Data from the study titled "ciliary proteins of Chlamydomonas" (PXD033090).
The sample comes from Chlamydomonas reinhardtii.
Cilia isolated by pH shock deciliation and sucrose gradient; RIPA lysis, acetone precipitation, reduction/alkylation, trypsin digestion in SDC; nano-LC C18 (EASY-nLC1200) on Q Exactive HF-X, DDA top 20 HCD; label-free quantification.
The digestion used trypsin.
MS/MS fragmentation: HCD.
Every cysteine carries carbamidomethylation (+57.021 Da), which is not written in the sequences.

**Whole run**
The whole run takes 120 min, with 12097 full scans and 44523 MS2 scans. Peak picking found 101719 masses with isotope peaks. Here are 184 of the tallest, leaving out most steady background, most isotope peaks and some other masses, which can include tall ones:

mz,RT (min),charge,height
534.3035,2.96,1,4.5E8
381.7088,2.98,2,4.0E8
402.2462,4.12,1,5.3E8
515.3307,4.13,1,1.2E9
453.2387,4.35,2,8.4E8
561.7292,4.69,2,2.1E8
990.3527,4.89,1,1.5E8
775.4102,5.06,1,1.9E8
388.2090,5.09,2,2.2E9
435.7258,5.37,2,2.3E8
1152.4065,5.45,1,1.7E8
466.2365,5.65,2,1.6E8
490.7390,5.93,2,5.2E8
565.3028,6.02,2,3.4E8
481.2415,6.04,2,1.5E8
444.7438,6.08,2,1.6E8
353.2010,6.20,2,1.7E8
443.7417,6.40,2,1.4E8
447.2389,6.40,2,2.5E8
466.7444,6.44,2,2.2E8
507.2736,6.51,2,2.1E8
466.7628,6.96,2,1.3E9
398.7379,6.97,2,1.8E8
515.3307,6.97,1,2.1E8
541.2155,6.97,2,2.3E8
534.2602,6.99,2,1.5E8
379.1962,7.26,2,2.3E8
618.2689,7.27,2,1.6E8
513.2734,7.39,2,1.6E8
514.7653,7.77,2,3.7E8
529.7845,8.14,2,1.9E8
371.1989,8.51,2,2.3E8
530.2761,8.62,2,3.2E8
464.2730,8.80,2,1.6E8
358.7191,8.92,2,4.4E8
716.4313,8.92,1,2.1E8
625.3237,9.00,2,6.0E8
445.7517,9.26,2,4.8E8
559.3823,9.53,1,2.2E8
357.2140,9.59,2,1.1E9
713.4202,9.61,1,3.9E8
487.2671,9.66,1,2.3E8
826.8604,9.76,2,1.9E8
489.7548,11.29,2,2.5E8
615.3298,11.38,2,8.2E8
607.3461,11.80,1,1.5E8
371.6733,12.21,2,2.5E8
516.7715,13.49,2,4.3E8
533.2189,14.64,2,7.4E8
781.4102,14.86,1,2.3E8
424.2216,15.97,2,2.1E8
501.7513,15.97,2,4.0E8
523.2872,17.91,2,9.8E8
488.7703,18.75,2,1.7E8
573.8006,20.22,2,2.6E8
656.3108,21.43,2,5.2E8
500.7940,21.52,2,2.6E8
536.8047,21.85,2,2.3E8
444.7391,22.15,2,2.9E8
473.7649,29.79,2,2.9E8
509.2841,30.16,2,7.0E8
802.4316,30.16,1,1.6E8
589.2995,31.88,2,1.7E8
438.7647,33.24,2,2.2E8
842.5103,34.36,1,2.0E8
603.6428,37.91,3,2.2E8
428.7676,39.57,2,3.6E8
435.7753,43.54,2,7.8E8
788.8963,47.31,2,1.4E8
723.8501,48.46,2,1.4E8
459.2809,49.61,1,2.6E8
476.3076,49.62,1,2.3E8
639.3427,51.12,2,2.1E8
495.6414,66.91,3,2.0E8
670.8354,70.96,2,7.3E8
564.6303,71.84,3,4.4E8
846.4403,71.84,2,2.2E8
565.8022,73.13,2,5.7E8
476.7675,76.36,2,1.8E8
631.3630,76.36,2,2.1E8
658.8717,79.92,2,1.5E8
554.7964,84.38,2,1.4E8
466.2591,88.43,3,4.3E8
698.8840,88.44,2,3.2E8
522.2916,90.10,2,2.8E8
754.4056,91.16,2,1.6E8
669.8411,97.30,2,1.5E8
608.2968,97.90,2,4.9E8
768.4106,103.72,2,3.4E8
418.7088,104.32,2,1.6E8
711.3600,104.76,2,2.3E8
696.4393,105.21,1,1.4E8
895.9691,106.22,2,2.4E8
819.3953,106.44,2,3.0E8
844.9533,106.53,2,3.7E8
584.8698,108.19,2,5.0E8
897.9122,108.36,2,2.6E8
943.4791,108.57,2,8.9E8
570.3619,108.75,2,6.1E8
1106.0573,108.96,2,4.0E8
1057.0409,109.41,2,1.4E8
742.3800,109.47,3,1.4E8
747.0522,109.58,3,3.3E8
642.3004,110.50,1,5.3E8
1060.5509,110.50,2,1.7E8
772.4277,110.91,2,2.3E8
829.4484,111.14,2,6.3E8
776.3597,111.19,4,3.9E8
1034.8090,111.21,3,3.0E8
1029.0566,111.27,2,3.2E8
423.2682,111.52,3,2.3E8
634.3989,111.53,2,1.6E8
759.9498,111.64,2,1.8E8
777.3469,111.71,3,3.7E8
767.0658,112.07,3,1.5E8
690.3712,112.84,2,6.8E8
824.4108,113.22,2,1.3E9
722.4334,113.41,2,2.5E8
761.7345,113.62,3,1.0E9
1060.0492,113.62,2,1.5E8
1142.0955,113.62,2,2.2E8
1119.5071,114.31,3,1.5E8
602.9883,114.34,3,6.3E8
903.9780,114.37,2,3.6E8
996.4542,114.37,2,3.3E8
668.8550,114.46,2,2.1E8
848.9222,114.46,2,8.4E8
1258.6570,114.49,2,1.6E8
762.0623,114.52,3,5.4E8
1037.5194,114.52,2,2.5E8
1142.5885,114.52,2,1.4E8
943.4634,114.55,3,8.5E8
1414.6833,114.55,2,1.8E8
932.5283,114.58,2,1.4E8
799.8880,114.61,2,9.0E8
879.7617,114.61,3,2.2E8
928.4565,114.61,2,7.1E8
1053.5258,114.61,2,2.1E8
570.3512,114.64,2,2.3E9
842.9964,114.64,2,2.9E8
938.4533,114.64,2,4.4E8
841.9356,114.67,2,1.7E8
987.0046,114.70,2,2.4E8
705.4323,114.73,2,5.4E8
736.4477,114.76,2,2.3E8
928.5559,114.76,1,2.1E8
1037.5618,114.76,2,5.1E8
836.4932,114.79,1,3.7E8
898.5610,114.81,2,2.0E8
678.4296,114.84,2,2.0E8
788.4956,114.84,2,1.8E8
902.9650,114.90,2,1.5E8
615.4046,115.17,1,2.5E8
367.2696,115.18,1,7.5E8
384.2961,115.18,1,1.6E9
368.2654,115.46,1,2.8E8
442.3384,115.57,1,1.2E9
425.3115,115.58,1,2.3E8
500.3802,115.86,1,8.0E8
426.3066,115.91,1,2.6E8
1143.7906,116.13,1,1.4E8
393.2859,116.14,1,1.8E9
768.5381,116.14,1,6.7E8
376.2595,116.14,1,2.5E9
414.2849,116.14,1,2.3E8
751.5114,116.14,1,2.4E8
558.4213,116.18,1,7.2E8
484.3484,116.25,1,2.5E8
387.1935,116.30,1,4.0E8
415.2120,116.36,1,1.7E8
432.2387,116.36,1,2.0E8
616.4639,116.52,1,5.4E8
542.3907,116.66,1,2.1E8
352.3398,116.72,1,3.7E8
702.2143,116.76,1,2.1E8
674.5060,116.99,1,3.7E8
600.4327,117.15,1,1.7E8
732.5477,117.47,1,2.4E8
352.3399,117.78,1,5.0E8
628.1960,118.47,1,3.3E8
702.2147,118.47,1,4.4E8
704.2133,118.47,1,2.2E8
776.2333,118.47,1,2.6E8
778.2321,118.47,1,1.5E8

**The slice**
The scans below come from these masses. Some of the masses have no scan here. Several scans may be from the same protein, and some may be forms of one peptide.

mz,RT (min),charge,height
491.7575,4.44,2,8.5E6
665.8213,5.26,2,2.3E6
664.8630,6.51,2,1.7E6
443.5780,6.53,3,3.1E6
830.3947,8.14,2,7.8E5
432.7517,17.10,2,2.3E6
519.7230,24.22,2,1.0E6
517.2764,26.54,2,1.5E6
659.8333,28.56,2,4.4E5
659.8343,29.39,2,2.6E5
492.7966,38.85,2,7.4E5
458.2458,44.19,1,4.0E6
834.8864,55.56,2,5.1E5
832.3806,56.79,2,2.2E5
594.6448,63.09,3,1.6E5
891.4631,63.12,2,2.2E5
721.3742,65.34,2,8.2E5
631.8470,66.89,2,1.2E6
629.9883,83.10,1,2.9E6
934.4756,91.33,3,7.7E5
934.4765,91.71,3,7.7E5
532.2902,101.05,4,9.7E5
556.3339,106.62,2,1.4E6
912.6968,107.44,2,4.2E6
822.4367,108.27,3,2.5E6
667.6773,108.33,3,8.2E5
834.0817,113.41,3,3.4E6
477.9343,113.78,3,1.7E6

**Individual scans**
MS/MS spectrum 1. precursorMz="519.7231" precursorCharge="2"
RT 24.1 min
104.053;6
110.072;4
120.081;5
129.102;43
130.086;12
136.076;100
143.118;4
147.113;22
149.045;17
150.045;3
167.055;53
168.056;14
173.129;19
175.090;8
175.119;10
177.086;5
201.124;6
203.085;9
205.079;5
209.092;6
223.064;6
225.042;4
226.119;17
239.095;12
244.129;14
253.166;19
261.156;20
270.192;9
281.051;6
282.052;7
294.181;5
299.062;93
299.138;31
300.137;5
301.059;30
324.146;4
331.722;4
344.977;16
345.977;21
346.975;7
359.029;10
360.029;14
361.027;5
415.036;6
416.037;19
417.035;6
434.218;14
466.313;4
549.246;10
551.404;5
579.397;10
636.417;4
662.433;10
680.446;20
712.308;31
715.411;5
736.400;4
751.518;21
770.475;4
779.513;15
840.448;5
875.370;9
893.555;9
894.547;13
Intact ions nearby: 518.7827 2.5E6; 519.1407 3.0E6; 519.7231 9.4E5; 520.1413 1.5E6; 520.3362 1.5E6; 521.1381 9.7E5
Peak identities:
* 175.119 = y1+
* 434.218 = y3+
* 549.246 = y4+
* 712.308 = y5+
* 875.370 = y6+
* 299.138 = a2+
* 136.076 = Y immonium
Rank 1: YYYDCVR (99%)
Further peaks fit a co-eluting peptide: IRPVLTVNK (2+, m/z 520.34): y1+ 147.113, y2+ 261.156, b2+ 270.192, b4+ 466.313, b5+ 579.397, b6+ 680.446, y7+ 770.475, b7+ 779.513, b8+ 893.555

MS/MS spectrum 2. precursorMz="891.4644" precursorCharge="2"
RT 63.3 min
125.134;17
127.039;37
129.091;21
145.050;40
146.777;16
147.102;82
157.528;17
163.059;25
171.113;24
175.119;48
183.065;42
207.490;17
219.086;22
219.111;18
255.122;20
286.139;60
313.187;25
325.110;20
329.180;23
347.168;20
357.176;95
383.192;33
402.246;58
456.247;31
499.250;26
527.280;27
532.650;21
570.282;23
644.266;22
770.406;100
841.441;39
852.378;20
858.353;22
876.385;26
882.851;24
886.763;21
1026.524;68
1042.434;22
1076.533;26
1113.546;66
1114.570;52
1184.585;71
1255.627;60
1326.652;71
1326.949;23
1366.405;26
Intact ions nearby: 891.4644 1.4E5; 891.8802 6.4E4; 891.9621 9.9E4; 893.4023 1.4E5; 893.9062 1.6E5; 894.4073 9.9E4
Peak identities:
* 175.119 = y1+
* 770.406 = y8+
* 841.441 = y9+
* 1026.524 = y11+
* 1113.546 = y12+
* 1184.585 = y13+
* 1255.627 = y14+
* 1326.652 = y15+
* 171.113 = b2+
* 286.139 = b3+
* 357.176 = b4+
* 456.247 = b5+
* 527.280 = b6+
* 329.180 = a4+
* 313.187 = int AVAA
Rank 1: VADAVAAASGQAPAGGAELR (99%)

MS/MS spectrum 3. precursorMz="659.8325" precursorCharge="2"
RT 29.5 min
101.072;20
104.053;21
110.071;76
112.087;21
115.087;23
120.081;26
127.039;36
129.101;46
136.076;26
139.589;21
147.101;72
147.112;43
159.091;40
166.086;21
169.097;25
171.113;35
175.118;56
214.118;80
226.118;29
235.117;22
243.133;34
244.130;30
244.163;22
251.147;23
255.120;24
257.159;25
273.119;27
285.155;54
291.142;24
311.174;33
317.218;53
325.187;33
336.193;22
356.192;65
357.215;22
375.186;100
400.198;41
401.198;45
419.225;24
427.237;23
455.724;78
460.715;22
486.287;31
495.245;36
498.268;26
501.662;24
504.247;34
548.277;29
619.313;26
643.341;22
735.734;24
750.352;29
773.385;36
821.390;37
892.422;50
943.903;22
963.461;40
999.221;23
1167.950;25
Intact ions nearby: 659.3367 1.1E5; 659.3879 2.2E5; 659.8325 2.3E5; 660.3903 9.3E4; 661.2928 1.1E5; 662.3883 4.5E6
Peak identities:
* 175.118 = y1+
* 548.277 = y6+
* 619.313 = y7+
* 750.352 = y8+
* 821.390 = y9+
* 892.422 = y10+
* 963.461 = y11+
* 214.118 = b3+
* 285.155 = b4+
* 356.192 = b5+
* 498.268 = b7+
* 115.087 = a2+
* 257.159 = a4+
* 104.053 = M immonium
* 112.087 = R-NH3 immonium
Rank 1: AAAAAAAAMAGTASGR (99%)

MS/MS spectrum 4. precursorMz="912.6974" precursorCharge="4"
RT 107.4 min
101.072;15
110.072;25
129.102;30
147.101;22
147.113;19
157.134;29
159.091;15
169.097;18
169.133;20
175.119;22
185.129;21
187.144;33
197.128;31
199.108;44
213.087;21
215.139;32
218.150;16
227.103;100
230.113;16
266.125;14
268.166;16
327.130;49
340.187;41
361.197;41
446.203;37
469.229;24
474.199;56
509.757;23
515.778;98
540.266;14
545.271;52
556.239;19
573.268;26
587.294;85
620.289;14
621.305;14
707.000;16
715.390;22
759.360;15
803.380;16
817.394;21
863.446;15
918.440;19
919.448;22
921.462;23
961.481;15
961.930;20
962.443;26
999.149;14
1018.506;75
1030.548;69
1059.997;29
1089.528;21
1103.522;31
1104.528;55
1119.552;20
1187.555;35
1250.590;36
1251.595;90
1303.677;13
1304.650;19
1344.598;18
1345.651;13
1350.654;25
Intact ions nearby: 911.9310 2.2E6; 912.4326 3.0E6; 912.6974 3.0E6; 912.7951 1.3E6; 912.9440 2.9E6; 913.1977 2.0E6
Peak identities:
* 175.119 = y1+
* 361.197 = y2+
* 587.294 = y4+
* 715.390 = y5+
* 1030.548 = y8+
* 515.778 = y8++
* 759.360 = y15++
* 961.930 = y20++
* 1059.997 = y22++
* 707.000 = y22+++
* 1187.555 = y25++
* 185.129 = b2+
* 1251.595 = b29++
* 157.134 = a2+
* 268.166 = int APV
* 340.187 = int PEL
* 469.229 = int PELE
* 540.266 = int PELEA
* 101.072 = Q immonium
* 110.072 = H immonium
* 159.091 = W immonium
Rank 1: LAPELEAGGAVHQPSAPVGSSSSGGGGGSDPAFKPEWR at M+1 (90%)

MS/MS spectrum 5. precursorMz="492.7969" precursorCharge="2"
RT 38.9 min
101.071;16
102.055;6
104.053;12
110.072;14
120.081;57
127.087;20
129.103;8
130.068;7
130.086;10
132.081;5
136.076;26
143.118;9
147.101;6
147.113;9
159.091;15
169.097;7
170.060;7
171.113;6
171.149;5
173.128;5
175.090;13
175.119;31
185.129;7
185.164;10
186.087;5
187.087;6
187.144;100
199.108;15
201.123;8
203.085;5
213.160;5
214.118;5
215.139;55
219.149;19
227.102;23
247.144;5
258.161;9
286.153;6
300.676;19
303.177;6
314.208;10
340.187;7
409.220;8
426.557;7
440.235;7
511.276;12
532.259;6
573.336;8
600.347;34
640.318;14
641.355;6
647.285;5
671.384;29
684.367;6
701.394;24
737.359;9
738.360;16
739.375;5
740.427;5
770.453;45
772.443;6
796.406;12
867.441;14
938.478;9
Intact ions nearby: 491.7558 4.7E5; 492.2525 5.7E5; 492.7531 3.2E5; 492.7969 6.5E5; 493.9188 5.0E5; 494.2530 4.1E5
Peak identities:
* 175.119 = y1+
* 600.347 = y5+
* 300.676 = y5++
* 671.384 = y6+
* 770.453 = y7+
* 215.139 = b2+
* 314.208 = b3+
* 187.144 = a2+
* 101.071 = Q immonium
Rank 1: TLVAPQSIR (99%)

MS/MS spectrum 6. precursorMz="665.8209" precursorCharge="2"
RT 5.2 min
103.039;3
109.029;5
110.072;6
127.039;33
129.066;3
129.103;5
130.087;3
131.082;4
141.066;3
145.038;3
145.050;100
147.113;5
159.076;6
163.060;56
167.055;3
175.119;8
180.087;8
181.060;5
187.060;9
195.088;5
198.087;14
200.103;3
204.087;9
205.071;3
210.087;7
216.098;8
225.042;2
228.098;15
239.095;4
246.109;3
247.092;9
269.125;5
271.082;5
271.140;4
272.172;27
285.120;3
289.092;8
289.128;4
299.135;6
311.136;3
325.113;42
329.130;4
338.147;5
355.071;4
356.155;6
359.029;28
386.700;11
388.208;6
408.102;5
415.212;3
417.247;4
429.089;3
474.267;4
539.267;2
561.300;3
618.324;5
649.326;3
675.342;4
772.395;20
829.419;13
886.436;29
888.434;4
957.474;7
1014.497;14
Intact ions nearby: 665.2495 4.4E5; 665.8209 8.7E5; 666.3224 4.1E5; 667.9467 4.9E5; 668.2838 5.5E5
Peak identities:
* 147.113 = y1+
* 417.247 = y5+
* 474.267 = y6+
* 561.300 = y7+
* 618.324 = y8+
* 675.342 = y9+
* 772.395 = y10+
* 386.700 = y10++
* 829.419 = y11+
* 415.212 = y11++
* 886.436 = y12+
* 957.474 = y13+
* 1014.497 = y14+
* 159.076 = b2+
* 246.109 = b3+
* 129.103 = y1-H2O+
* 130.087 = y1-NH3+
* 141.066 = b2-H2O+
* 228.098 = b3-H2O+
* 299.135 = b4-H2O+
* 356.155 = b5-H2O+
* 131.082 = a2+
* 198.087 = int SAG-H2O
* 200.103 = int AGA
* 216.098 = int SAG
* 269.125 = int GGPG
* 271.140 = int GGGV
Rank 1: ASSAGAGGPGGSGGGGVK (99%)

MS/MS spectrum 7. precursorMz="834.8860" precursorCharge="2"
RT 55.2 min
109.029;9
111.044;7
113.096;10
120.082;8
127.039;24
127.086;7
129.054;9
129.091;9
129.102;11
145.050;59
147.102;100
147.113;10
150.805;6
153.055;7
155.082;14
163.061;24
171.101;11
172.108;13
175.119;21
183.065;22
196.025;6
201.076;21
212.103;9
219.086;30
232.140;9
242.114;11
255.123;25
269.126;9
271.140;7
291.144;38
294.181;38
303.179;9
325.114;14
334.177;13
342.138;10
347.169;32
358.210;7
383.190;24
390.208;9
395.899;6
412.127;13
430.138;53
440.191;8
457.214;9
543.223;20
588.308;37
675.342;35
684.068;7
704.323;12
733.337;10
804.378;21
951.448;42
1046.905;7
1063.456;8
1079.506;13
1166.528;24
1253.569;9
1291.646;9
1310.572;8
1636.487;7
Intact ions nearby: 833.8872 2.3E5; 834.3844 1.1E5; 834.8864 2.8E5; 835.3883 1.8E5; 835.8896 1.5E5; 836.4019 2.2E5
Peak identities:
* 175.119 = y1+
* 232.140 = y2+
* 303.179 = y3+
* 390.208 = y4+
* 588.308 = y6+
* 675.342 = y7+
* 804.378 = y8+
* 951.448 = y9+
* 1079.506 = y10+
* 1166.528 = y11+
* 1253.569 = y12+
* 1310.572 = y13+
* 704.323 = y14++
* 1063.456 = b11-H2O+
* 212.103 = int GGP
* 242.114 = int PGS
* 269.126 = int GGPG
* 120.082 = F immonium
Rank 1: FGGPGSSQFESPTSAGR (99%)

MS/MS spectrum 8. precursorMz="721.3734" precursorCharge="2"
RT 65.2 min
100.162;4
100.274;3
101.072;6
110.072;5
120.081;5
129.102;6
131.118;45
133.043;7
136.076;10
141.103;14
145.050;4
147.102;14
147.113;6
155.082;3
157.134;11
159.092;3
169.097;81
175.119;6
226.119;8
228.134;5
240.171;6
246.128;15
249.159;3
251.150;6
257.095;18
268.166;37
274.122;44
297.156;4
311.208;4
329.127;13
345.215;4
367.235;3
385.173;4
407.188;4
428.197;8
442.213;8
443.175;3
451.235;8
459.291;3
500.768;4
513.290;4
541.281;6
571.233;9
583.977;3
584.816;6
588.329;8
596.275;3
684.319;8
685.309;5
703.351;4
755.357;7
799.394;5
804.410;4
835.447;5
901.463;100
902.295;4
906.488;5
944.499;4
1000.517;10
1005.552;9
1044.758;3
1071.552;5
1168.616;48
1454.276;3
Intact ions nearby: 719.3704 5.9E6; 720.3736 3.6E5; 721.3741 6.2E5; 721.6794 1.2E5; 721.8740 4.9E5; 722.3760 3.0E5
Peak identities:
* 147.113 = y1+
* 459.291 = y4+
* 588.329 = y5+
* 703.351 = y6+
* 804.410 = y7+
* 901.463 = y8+
* 451.235 = y8++
* 1000.517 = y9+
* 500.768 = y9++
* 1071.552 = y10+
* 1168.616 = y11+
* 584.816 = y11++
* 274.122 = b2+
* 442.213 = b4+
* 541.281 = b5+
* 129.102 = y1-H2O+
* 246.128 = a2+
* 268.166 = int PAV
* 329.127 = int CPA
* 428.197 = int CPAV
* 443.175 = int PTDE
* 571.233 = int PTDEQ
* 684.319 = int PTDEQL
* 101.072 = Q immonium
* 133.043 = C(cam) immonium
Rank 1: ICPAVPTDEQLAK (99%)

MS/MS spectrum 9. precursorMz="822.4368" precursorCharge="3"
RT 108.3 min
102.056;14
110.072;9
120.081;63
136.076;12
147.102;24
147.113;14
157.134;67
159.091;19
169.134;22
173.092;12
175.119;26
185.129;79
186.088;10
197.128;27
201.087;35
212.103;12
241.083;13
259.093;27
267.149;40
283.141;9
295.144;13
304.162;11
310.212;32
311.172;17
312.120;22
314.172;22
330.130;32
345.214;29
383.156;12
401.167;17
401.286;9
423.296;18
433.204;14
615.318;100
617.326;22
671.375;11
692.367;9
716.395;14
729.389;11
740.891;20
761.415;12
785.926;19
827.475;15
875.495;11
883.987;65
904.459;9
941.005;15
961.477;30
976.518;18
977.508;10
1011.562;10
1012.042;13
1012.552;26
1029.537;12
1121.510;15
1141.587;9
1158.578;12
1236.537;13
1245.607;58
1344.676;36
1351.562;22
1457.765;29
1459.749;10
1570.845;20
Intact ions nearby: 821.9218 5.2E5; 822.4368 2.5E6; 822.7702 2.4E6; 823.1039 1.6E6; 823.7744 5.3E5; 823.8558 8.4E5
Peak identities:
* 147.113 = y1+
* 345.214 = y3+
* 671.375 = y7+
* 827.475 = y8+
* 1029.537 = y10+
* 1158.578 = y11+
* 1245.607 = y12+
* 1344.676 = y13+
* 1457.765 = y14+
* 729.389 = y14++
* 1570.845 = y15+
* 785.926 = y15++
* 883.987 = y17++
* 941.005 = y18++
* 1012.042 = y20++
* 185.129 = b2+
* 314.172 = b3+
* 157.134 = a2+
* 283.141 = int ANP
* 310.212 = int PVL
* 311.172 = int NPV
* 312.120 = int AEE-H2O
* 330.130 = int AEE
* 401.167 = int AEEA
* 423.296 = int PVLL
* 102.056 = E immonium
* 1012.552 = y20++ isotope
Rank 1: LAEEAANPVLLVSESDRPGTAPTK (99%)

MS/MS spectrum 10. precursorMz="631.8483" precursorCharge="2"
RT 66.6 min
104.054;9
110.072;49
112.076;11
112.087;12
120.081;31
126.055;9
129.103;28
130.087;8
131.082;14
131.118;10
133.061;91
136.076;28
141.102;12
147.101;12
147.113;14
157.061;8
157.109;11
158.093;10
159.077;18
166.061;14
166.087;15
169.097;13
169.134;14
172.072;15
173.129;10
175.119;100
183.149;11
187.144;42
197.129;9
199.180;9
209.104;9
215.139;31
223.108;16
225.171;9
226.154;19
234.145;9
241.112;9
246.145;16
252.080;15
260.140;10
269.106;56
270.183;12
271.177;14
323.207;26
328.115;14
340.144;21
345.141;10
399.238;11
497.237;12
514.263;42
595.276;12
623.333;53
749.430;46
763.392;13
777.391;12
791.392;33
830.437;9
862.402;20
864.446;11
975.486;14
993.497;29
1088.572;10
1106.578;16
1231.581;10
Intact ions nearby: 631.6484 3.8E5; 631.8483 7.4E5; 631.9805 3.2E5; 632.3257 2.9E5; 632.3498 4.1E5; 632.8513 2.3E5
Peak identities:
* 175.119 = y1+
* 749.430 = y6+
* 864.446 = y7+
* 993.497 = y8+
* 1106.578 = y9+
* 399.238 = b3+
* 514.263 = b4+
* 862.402 = b7+
* 975.486 = b8+
* 1088.572 = b9+
* 157.109 = y1-H2O+
* 158.093 = y1-NH3+
* 271.177 = y2-NH3+
* 497.237 = b4-NH3+
* 623.333 = parent-NH3++
* 112.087 = R-NH3 immonium
* 136.076 = Y immonium
Rank 1: RLEDYNALLR (99%)
Further peaks fit a co-eluting peptide: MHAPPKPDDIPVMETSK (3+, m/z 631.65): y1+ 147.113, y2+ 234.145, b2+ 269.106, b3+ 340.144, y5+ 595.276, y7+ 791.392, y11+ 1231.581

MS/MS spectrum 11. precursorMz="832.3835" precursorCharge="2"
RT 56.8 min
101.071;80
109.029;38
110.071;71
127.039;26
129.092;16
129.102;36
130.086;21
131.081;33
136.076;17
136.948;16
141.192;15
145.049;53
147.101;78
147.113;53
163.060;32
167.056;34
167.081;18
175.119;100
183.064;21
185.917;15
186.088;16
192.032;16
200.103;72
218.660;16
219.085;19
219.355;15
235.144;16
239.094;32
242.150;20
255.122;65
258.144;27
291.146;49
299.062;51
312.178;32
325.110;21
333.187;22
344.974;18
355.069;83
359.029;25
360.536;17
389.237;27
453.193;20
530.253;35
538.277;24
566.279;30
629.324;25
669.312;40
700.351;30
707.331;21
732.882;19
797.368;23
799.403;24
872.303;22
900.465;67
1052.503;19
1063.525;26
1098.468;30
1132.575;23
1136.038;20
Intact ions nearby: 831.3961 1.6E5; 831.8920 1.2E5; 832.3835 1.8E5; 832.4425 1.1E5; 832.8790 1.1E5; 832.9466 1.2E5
Peak identities:
* 175.119 = y1+
* 312.178 = y2+
* 530.253 = y4+
* 629.324 = y5+
* 700.351 = y6+
* 900.465 = y8+
* 1063.525 = y9+
* 186.088 = b3+
* 110.071 = H immonium
* 136.076 = Y immonium
Rank 1: GGAGN(deam)GDAYTVAVMSHR (80%); alternatively GGAGNGDAYTVAVMSHR at M+1 (5%)

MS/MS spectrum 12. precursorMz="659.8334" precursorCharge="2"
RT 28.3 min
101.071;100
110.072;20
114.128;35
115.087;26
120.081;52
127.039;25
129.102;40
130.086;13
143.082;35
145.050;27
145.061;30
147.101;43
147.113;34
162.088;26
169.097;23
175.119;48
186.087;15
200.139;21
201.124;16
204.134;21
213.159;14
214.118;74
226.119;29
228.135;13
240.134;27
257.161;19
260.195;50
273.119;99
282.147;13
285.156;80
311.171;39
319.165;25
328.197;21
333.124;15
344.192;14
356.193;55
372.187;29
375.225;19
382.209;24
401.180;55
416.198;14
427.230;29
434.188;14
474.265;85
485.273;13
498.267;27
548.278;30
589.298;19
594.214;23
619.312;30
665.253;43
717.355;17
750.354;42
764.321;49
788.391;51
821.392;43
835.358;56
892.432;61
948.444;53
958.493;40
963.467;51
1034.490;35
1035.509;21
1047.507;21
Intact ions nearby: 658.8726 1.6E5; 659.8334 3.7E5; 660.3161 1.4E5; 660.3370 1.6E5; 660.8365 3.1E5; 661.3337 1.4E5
Same precursor as scan 3. Recurring here: that scan's b7+, y1+, y6+, y7+, y8+, y9+, y10+ and y11+.
Peak identities:
* 175.119 = y1+
* 548.278 = y6+
* 619.312 = y7+
* 750.354 = y8+
* 821.392 = y9+
* 892.432 = y10+
* 963.467 = y11+
* 143.082 = b2+
* 214.118 = b3+
* 285.156 = b4+
* 356.193 = b5+
* 427.230 = b6+
* 498.267 = b7+
* 115.087 = a2+
* 257.161 = a4+
* 328.197 = a5+
Rank 1: AAAAAAAAMAGTASGR (99%)

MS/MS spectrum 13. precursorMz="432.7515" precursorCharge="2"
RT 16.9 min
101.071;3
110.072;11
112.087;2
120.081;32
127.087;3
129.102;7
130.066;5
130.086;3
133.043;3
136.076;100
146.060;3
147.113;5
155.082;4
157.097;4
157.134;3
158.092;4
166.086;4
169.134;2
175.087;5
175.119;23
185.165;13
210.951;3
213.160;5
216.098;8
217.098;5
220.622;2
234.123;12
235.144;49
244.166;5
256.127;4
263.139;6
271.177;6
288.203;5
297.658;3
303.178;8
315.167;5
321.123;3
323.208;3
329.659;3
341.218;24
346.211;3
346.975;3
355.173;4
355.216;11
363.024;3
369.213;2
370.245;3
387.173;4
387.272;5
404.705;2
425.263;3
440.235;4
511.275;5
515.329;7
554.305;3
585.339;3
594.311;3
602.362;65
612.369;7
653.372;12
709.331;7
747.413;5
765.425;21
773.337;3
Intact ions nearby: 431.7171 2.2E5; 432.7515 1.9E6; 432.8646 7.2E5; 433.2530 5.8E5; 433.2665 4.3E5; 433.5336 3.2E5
Peak identities:
* 175.119 = y1+
* 288.203 = y2+
* 387.272 = y3+
* 515.329 = y4+
* 602.362 = y5+
* 765.425 = y6+
* 263.139 = b2+
* 158.092 = y1-NH3+
* 271.177 = y2-NH3+
* 370.245 = y3-NH3+
* 585.339 = y5-NH3+
* 747.413 = y6-H2O+
* 235.144 = a2+
* 185.165 = int VL-CO
* 213.160 = int VL
* 216.098 = int SQ
* 315.167 = int SQV
* 341.218 = int QVL
* 101.071 = Q immonium
* 112.087 = R-NH3 immonium
* 136.076 = Y immonium
Rank 1: VYSQVLR (99%)

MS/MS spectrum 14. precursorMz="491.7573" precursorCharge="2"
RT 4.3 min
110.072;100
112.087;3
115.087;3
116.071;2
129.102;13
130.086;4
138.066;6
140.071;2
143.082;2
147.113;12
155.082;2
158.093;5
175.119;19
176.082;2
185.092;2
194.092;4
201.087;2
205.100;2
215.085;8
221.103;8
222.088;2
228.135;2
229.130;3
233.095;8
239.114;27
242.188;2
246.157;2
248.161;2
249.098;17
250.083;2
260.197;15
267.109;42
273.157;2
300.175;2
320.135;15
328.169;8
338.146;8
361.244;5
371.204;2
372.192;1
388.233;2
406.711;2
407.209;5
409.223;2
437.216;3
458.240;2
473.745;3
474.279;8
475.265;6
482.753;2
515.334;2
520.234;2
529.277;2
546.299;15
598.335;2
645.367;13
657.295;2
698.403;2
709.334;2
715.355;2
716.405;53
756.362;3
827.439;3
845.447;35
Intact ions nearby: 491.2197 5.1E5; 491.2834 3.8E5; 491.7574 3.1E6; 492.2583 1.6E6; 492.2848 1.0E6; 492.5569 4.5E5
Peak identities:
* 175.119 = y1+
* 388.233 = y4+
* 475.265 = y5+
* 546.299 = y6+
* 645.367 = y7+
* 716.405 = y8+
* 845.447 = y9+
* 267.109 = b2+
* 338.146 = b3+
* 437.216 = b4+
* 158.093 = y1-NH3+
* 371.204 = y4-NH3+
* 458.240 = y5-NH3+
* 229.130 = y5-H2O++
* 529.277 = y6-NH3+
* 827.439 = y9-H2O+
* 249.098 = b2-H2O+
* 320.135 = b3-H2O+
* 239.114 = a2+
* 409.223 = a4+
* 482.753 = parent-H2O++
* 201.087 = int EA
* 110.072 = H immonium
* 112.087 = R-NH3 immonium
Rank 1: HEAVASGGVR (99%)

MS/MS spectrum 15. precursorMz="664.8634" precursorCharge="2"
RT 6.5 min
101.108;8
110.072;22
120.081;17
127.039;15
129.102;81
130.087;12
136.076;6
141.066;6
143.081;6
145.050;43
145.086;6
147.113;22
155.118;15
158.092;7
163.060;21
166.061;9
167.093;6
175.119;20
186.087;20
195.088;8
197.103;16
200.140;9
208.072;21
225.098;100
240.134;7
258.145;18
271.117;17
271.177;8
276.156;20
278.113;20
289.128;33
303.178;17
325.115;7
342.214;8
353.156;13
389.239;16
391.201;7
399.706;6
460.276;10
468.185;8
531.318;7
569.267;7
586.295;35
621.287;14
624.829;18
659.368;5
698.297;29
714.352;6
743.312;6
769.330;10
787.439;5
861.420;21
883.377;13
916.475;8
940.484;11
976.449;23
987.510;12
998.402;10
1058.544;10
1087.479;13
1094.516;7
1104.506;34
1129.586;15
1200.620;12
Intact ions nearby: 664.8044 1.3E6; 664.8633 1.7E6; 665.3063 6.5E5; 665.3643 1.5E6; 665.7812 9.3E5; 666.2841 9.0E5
Peak identities:
* 147.113 = y1+
* 276.156 = y2+
* 389.239 = y3+
* 460.276 = y4+
* 531.318 = y5+
* 659.368 = y6+
* 787.439 = y7+
* 916.475 = y8+
* 987.510 = y9+
* 1058.544 = y10+
* 1129.586 = y11+
* 1200.620 = y12+
* 200.140 = b2+
* 271.177 = b3+
* 342.214 = b4+
* 399.706 = b8++
* 940.484 = b10+
* 129.102 = y1-H2O+
* 130.087 = y1-NH3+
* 258.145 = y2-H2O+
* 391.201 = b8-NH3++
* 101.108 = a1+
Rank 1: KAAAAEQQAALEK (99%)

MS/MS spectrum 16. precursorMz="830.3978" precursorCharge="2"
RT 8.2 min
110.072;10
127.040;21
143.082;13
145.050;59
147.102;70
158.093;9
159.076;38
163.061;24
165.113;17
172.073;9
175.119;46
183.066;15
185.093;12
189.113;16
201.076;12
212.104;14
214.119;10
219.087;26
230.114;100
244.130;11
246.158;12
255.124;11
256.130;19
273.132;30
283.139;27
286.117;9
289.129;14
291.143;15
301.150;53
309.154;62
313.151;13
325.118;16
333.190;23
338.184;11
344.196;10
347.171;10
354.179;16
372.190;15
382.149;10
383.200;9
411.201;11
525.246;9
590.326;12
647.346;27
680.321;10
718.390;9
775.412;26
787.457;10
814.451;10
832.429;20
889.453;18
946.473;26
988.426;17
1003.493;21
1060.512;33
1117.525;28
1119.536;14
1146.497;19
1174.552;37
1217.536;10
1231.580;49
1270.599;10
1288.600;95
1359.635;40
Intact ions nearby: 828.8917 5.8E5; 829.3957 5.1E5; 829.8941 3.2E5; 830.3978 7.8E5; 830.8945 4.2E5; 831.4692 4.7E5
Peak identities:
* 175.119 = y1+
* 246.158 = y2+
* 333.190 = y3+
* 590.326 = y6+
* 647.346 = y7+
* 718.390 = y8+
* 775.412 = y9+
* 832.429 = y10+
* 889.453 = y11+
* 946.473 = y12+
* 1003.493 = y13+
* 1060.512 = y14+
* 1117.525 = y15+
* 1174.552 = y16+
* 1231.580 = y17+
* 1288.600 = y18+
* 1359.635 = y19+
* 680.321 = y19++
* 159.076 = b2+
* 230.114 = b3+
* 301.150 = b4+
* 372.190 = b5+
* 158.093 = y1-NH3+
* 1270.599 = y18-H2O+
* 212.104 = b3-H2O+
* 283.139 = b4-H2O+
* 354.179 = b5-H2O+
* 411.201 = b6-H2O+
* 525.246 = b8-H2O+
* 143.082 = int AA
* 172.073 = int GGG
* 214.119 = int AAA
Rank 1: SAAAAGGGGGGGGGGAGGSLSAR (99%)

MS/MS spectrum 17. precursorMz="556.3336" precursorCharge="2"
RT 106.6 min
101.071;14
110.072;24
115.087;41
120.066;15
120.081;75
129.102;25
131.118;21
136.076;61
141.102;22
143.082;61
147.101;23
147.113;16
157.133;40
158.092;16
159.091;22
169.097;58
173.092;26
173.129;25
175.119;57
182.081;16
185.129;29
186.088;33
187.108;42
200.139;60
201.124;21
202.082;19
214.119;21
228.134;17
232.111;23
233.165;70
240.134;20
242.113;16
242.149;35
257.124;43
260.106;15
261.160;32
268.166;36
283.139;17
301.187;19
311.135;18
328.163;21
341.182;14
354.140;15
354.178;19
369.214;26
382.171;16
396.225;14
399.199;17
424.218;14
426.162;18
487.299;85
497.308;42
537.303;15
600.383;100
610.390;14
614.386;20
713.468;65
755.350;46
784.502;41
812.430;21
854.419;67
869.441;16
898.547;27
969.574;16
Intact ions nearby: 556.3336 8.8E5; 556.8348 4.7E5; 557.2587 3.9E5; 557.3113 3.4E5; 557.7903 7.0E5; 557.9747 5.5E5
Peak identities:
* 175.119 = y1+
* 487.299 = y5+
* 600.383 = y6+
* 713.468 = y7+
* 784.502 = y8+
* 898.547 = y9+
* 143.082 = b2+
* 214.119 = b3+
* 328.163 = b4+
* 399.199 = b5+
* 158.092 = y1-NH3+
* 311.135 = b4-NH3+
* 382.171 = b5-NH3+
* 115.087 = a2+
* 242.149 = int LGA
* 257.124 = int AAN
Rank 1: AAANALLGALAR (99%)

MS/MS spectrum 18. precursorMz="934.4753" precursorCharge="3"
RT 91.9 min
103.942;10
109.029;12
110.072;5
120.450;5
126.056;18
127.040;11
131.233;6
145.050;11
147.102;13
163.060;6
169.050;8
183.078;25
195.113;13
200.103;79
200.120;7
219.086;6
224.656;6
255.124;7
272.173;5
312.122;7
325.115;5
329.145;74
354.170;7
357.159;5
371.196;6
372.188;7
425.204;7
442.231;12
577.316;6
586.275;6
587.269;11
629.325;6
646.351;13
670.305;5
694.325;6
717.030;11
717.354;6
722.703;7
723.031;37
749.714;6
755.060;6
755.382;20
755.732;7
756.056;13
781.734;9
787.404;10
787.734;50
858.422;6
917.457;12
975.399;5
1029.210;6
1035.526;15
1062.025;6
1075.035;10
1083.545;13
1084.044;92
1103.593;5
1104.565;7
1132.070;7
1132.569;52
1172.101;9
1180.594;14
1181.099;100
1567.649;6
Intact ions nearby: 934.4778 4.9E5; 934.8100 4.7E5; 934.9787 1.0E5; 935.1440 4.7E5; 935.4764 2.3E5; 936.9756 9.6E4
Peak identities:
* 272.173 = y2+
* 646.351 = y6+
* 1083.545 = y22++
* 1132.070 = y23++
* 1180.594 = y24++
* 200.103 = b2+
* 329.145 = b3+
* 442.231 = b4+
* 629.325 = y6-NH3+
* 372.188 = y7-H2O++
* 1075.035 = y22-NH3++
* 183.078 = b2-NH3+
* 312.122 = b3-NH3+
* 425.204 = b4-NH3+
* 371.196 = int QEL
* 110.072 = H immonium
Rank 1: AQELPPPPGTAASAATTHTQLDATTTPR (90%)

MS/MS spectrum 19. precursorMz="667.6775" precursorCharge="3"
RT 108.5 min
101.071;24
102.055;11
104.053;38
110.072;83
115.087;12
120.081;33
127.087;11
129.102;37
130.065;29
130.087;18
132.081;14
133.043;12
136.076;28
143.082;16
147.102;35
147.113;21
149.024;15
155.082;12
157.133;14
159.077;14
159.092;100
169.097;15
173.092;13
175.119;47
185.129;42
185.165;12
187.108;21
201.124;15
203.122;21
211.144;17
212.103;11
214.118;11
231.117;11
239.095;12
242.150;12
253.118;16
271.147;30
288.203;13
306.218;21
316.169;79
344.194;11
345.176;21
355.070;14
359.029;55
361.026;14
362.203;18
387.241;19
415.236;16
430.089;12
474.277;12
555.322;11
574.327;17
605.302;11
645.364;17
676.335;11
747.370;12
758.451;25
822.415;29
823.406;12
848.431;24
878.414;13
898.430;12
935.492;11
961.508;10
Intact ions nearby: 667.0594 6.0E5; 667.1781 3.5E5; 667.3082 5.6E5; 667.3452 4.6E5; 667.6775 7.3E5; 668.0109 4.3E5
Peak identities:
* 175.119 = y1+
* 605.302 = y6+
* 676.335 = y7+
* 747.370 = y8+
* 878.414 = y9+
* 101.071 = Q immonium
* 104.053 = M immonium
* 110.072 = H immonium
* 120.081 = F immonium
Rank 1: HVLLFQNAQAMAAAASNSR at M+1 (50%)

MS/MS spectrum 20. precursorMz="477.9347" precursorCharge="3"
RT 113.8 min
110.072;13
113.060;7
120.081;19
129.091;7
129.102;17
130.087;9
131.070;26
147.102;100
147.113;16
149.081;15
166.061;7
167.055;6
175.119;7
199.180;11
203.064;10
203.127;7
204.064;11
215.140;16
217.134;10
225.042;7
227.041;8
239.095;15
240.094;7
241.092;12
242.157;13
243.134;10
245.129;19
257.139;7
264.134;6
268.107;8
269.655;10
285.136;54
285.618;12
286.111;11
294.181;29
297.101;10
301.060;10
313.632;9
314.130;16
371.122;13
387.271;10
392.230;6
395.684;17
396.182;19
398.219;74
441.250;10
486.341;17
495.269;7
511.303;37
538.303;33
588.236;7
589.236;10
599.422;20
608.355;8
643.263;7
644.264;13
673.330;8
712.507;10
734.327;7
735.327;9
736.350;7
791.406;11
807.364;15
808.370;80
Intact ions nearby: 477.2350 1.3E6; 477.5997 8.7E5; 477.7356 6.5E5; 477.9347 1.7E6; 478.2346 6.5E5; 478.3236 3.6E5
Peak identities:
* 147.113 = y1+
* 294.181 = y2+
* 441.250 = y3+
* 538.303 = y4+
* 269.655 = y4++
* 285.136 = b2+
* 398.219 = b3+
* 511.303 = b4+
* 608.355 = b5+
* 129.102 = y1-H2O+
* 130.087 = y1-NH3+
* 257.139 = a2+
* 110.072 = H immonium
* 120.081 = F immonium
Rank 1: FHIIPPSTPFFK at M+1 (99%)

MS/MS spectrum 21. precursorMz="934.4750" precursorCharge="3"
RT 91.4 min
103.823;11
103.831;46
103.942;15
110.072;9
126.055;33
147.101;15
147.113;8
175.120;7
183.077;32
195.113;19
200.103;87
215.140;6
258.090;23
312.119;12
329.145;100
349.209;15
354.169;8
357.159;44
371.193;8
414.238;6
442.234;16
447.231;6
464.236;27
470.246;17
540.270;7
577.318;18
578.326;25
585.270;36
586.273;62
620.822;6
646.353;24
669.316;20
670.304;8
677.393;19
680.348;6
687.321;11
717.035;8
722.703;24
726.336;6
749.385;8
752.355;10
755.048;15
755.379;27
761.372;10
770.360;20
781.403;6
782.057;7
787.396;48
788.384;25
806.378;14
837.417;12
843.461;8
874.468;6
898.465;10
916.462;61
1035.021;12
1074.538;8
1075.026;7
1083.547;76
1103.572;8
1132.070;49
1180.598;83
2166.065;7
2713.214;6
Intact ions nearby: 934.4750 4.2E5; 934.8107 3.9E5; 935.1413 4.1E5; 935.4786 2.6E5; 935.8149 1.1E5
The same precursor as scan 18. The peaks in common include scan 18's b2+, b3+, b4+, y6+, y22++, y23++ and y24++.
Peak identities:
* 175.120 = y1+
* 646.353 = y6+
* 761.372 = y7+
* 874.468 = y8+
* 1103.572 = y10+
* 620.822 = y11++
* 1035.021 = y21++
* 2166.065 = y22+
* 1083.547 = y22++
* 1132.070 = y23++
* 1180.598 = y24++
* 200.103 = b2+
* 329.145 = b3+
* 442.234 = b4+
* 898.465 = y18-H2O++
* 1074.538 = y22-H2O++
* 1075.026 = y22-NH3++
* 183.077 = b2-NH3+
* 312.119 = b3-NH3+
* 414.238 = a4+
* 195.113 = int PP
* 371.193 = int QEL
* 110.072 = H immonium
Rank 1: AQELPPPPGTAASAATTHTQLDATTTPR (90%)

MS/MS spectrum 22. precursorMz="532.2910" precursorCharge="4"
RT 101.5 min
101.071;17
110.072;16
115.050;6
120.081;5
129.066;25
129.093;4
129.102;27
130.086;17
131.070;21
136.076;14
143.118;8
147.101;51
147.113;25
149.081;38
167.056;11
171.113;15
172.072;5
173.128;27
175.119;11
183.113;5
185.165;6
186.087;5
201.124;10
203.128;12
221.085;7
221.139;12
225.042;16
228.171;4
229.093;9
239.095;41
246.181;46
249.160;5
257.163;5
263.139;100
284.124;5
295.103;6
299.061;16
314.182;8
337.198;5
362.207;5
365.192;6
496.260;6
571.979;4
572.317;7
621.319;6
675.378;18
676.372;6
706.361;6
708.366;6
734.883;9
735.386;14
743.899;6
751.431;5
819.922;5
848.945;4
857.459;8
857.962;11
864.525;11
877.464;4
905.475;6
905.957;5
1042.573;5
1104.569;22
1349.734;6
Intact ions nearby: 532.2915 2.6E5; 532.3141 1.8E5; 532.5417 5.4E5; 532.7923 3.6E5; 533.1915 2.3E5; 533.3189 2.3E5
Peak identities:
* 147.113 = y1+
* 246.181 = y2+
* 1349.734 = y12+
* 675.378 = y12++
* 743.899 = y13++
* 857.459 = y16++
* 571.979 = y16+++
* 129.066 = b2+
* 186.087 = b3+
* 129.102 = y1-H2O+
* 130.086 = y1-NH3+
* 228.171 = y2-H2O+
* 735.386 = y13-NH3++
* 848.945 = y16-NH3++
* 676.372 = b15-H2O++
* 101.071 = a2+
* 172.072 = int GGG
* 229.093 = int GGGG
* 284.124 = int PAD
* 365.192 = int GGIH
* 708.366 = int PLERPD
* 110.072 = H immonium
* 572.317 = y16+++ isotope
* 857.962 = y16++ isotope
Rank 1: AGGGGLGGIHPLERPDIPADVK (90%)

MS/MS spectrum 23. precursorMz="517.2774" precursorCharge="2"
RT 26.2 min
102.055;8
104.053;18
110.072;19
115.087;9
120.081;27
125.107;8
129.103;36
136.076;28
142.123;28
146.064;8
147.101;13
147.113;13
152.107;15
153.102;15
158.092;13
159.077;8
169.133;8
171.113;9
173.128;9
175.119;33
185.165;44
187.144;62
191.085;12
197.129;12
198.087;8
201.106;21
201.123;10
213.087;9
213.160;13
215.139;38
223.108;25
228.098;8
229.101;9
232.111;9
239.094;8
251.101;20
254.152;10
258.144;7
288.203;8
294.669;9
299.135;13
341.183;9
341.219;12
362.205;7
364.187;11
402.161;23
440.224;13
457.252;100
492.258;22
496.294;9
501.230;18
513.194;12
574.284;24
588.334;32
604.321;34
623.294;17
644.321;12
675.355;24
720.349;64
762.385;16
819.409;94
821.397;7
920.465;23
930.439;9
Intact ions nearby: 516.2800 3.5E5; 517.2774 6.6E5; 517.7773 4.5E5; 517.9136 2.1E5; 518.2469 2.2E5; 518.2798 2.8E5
Peak identities:
* 175.119 = y1+
* 457.252 = y5+
* 604.321 = y6+
* 675.355 = y7+
* 762.385 = y8+
* 819.409 = y9+
* 920.465 = y10+
* 215.139 = b2+
* 158.092 = y1-NH3+
* 440.224 = y5-NH3+
* 197.129 = b2-H2O+
* 254.152 = b3-H2O+
* 341.183 = b4-H2O+
* 187.144 = a2+
* 120.081 = F immonium
Rank 1: LTGSAFPGAGR (99%)

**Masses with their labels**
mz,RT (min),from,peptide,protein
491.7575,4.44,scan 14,HEAVASGGVR,FAP221 (D4P3R6)
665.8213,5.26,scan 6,ASSAGAGGPGGSGGGGVK,Cyclic nucleotide-binding domain-containing protein (A0A2K3E8I9)
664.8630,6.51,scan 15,KAAAAEQQAALEK,FAP221 (D4P3R6)
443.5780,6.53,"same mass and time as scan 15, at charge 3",KAAAAEQQAALEK,FAP221 (D4P3R6)
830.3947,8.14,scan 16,SAAAAGGGGGGGGGGAGGSLSAR,TOG domain-containing protein (A0A2K3DP87)
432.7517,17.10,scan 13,VYSQVLR,FAP221 (D4P3R6)
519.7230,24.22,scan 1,YYYDCVR,FAP221 (D4P3R6)
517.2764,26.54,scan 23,LTGSAFPGAGR,FAP221 (D4P3R6)
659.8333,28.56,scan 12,AAAAAAAAMAGTASGR,Cyclic nucleotide-binding domain-containing protein (A0A2K3E8I9)
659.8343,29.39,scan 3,AAAAAAAAMAGTASGR,Cyclic nucleotide-binding domain-containing protein (A0A2K3E8I9)
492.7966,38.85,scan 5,TLVAPQSIR,Cyclic nucleotide-binding domain-containing protein (A0A2K3E8I9)
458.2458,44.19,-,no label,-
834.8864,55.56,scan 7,FGGPGSSQFESPTSAGR,Cyclic nucleotide-binding domain-containing protein (A0A2K3E8I9)
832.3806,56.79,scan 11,GGAGN(deam)GDAYTVAVMSHR (uncertain),FAP221 (D4P3R6)
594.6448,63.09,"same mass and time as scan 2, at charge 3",VADAVAAASGQAPAGGAELR,TOG domain-containing protein (A0A2K3DP87)
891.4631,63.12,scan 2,VADAVAAASGQAPAGGAELR,TOG domain-containing protein (A0A2K3DP87)
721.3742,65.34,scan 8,ICPAVPTDEQLAK,FAP221 (D4P3R6)
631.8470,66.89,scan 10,RLEDYNALLR,FAP221 (D4P3R6)
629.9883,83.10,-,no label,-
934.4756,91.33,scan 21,AQELPPPPGTAASAATTHTQLDATTTPR,FAP221 (D4P3R6)
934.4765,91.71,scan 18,AQELPPPPGTAASAATTHTQLDATTTPR,FAP221 (D4P3R6)
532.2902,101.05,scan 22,AGGGGLGGIHPLERPDIPADVK,FAP221 (D4P3R6)
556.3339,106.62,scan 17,AAANALLGALAR,TOG domain-containing protein (A0A2K3DP87)
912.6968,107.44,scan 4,LAPELEAGGAVHQPSAPVGSSSSGGGGGSDPAFKPEWR at M+1,FAP221 (D4P3R6)
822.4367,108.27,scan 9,LAEEAANPVLLVSESDRPGTAPTK,FAP221 (D4P3R6)
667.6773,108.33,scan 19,HVLLFQNAQAMAAAASNSR at M+1 (uncertain),"Cyclic nucleotide-binding domain-containing protein (A0A2K3E8I9), if the peptide is right"
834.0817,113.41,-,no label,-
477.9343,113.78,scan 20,FHIIPPSTPFFK at M+1,FAP221 (D4P3R6)

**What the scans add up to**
- Scans 1, 4, 8, 9, 10, 11, 13, 14, 15, 18, 20, 21, 22 and 23: 13 peptides of FAP221 (D4P3R6). These scans cover residues 58-64, 75-86, 115-121, 235-245, 329-345, 416-428, 442-463, 525-562, 613-636, 795-804, 857-869, 877-904 and 953-962 of its 971 residues.
- Scans 2, 16 and 17: 3 peptides of TOG domain-containing protein (CHLRE_06g278219v5, A0A2K3DP87). These scans cover residues 1260-1282, 1486-1497 and 1518-1537 of its 1560 residues.
- Scans 3, 5, 6, 7 and 12: 4 peptides of Cyclic nucleotide-binding domain-containing protein (CHLRE_01g069837v5, A0A2K3E8I9). These scans cover residues 702-717, 974-982, 1070-1086 and 1104-1121 of its 1581 residues. Scan 19 may belong here too.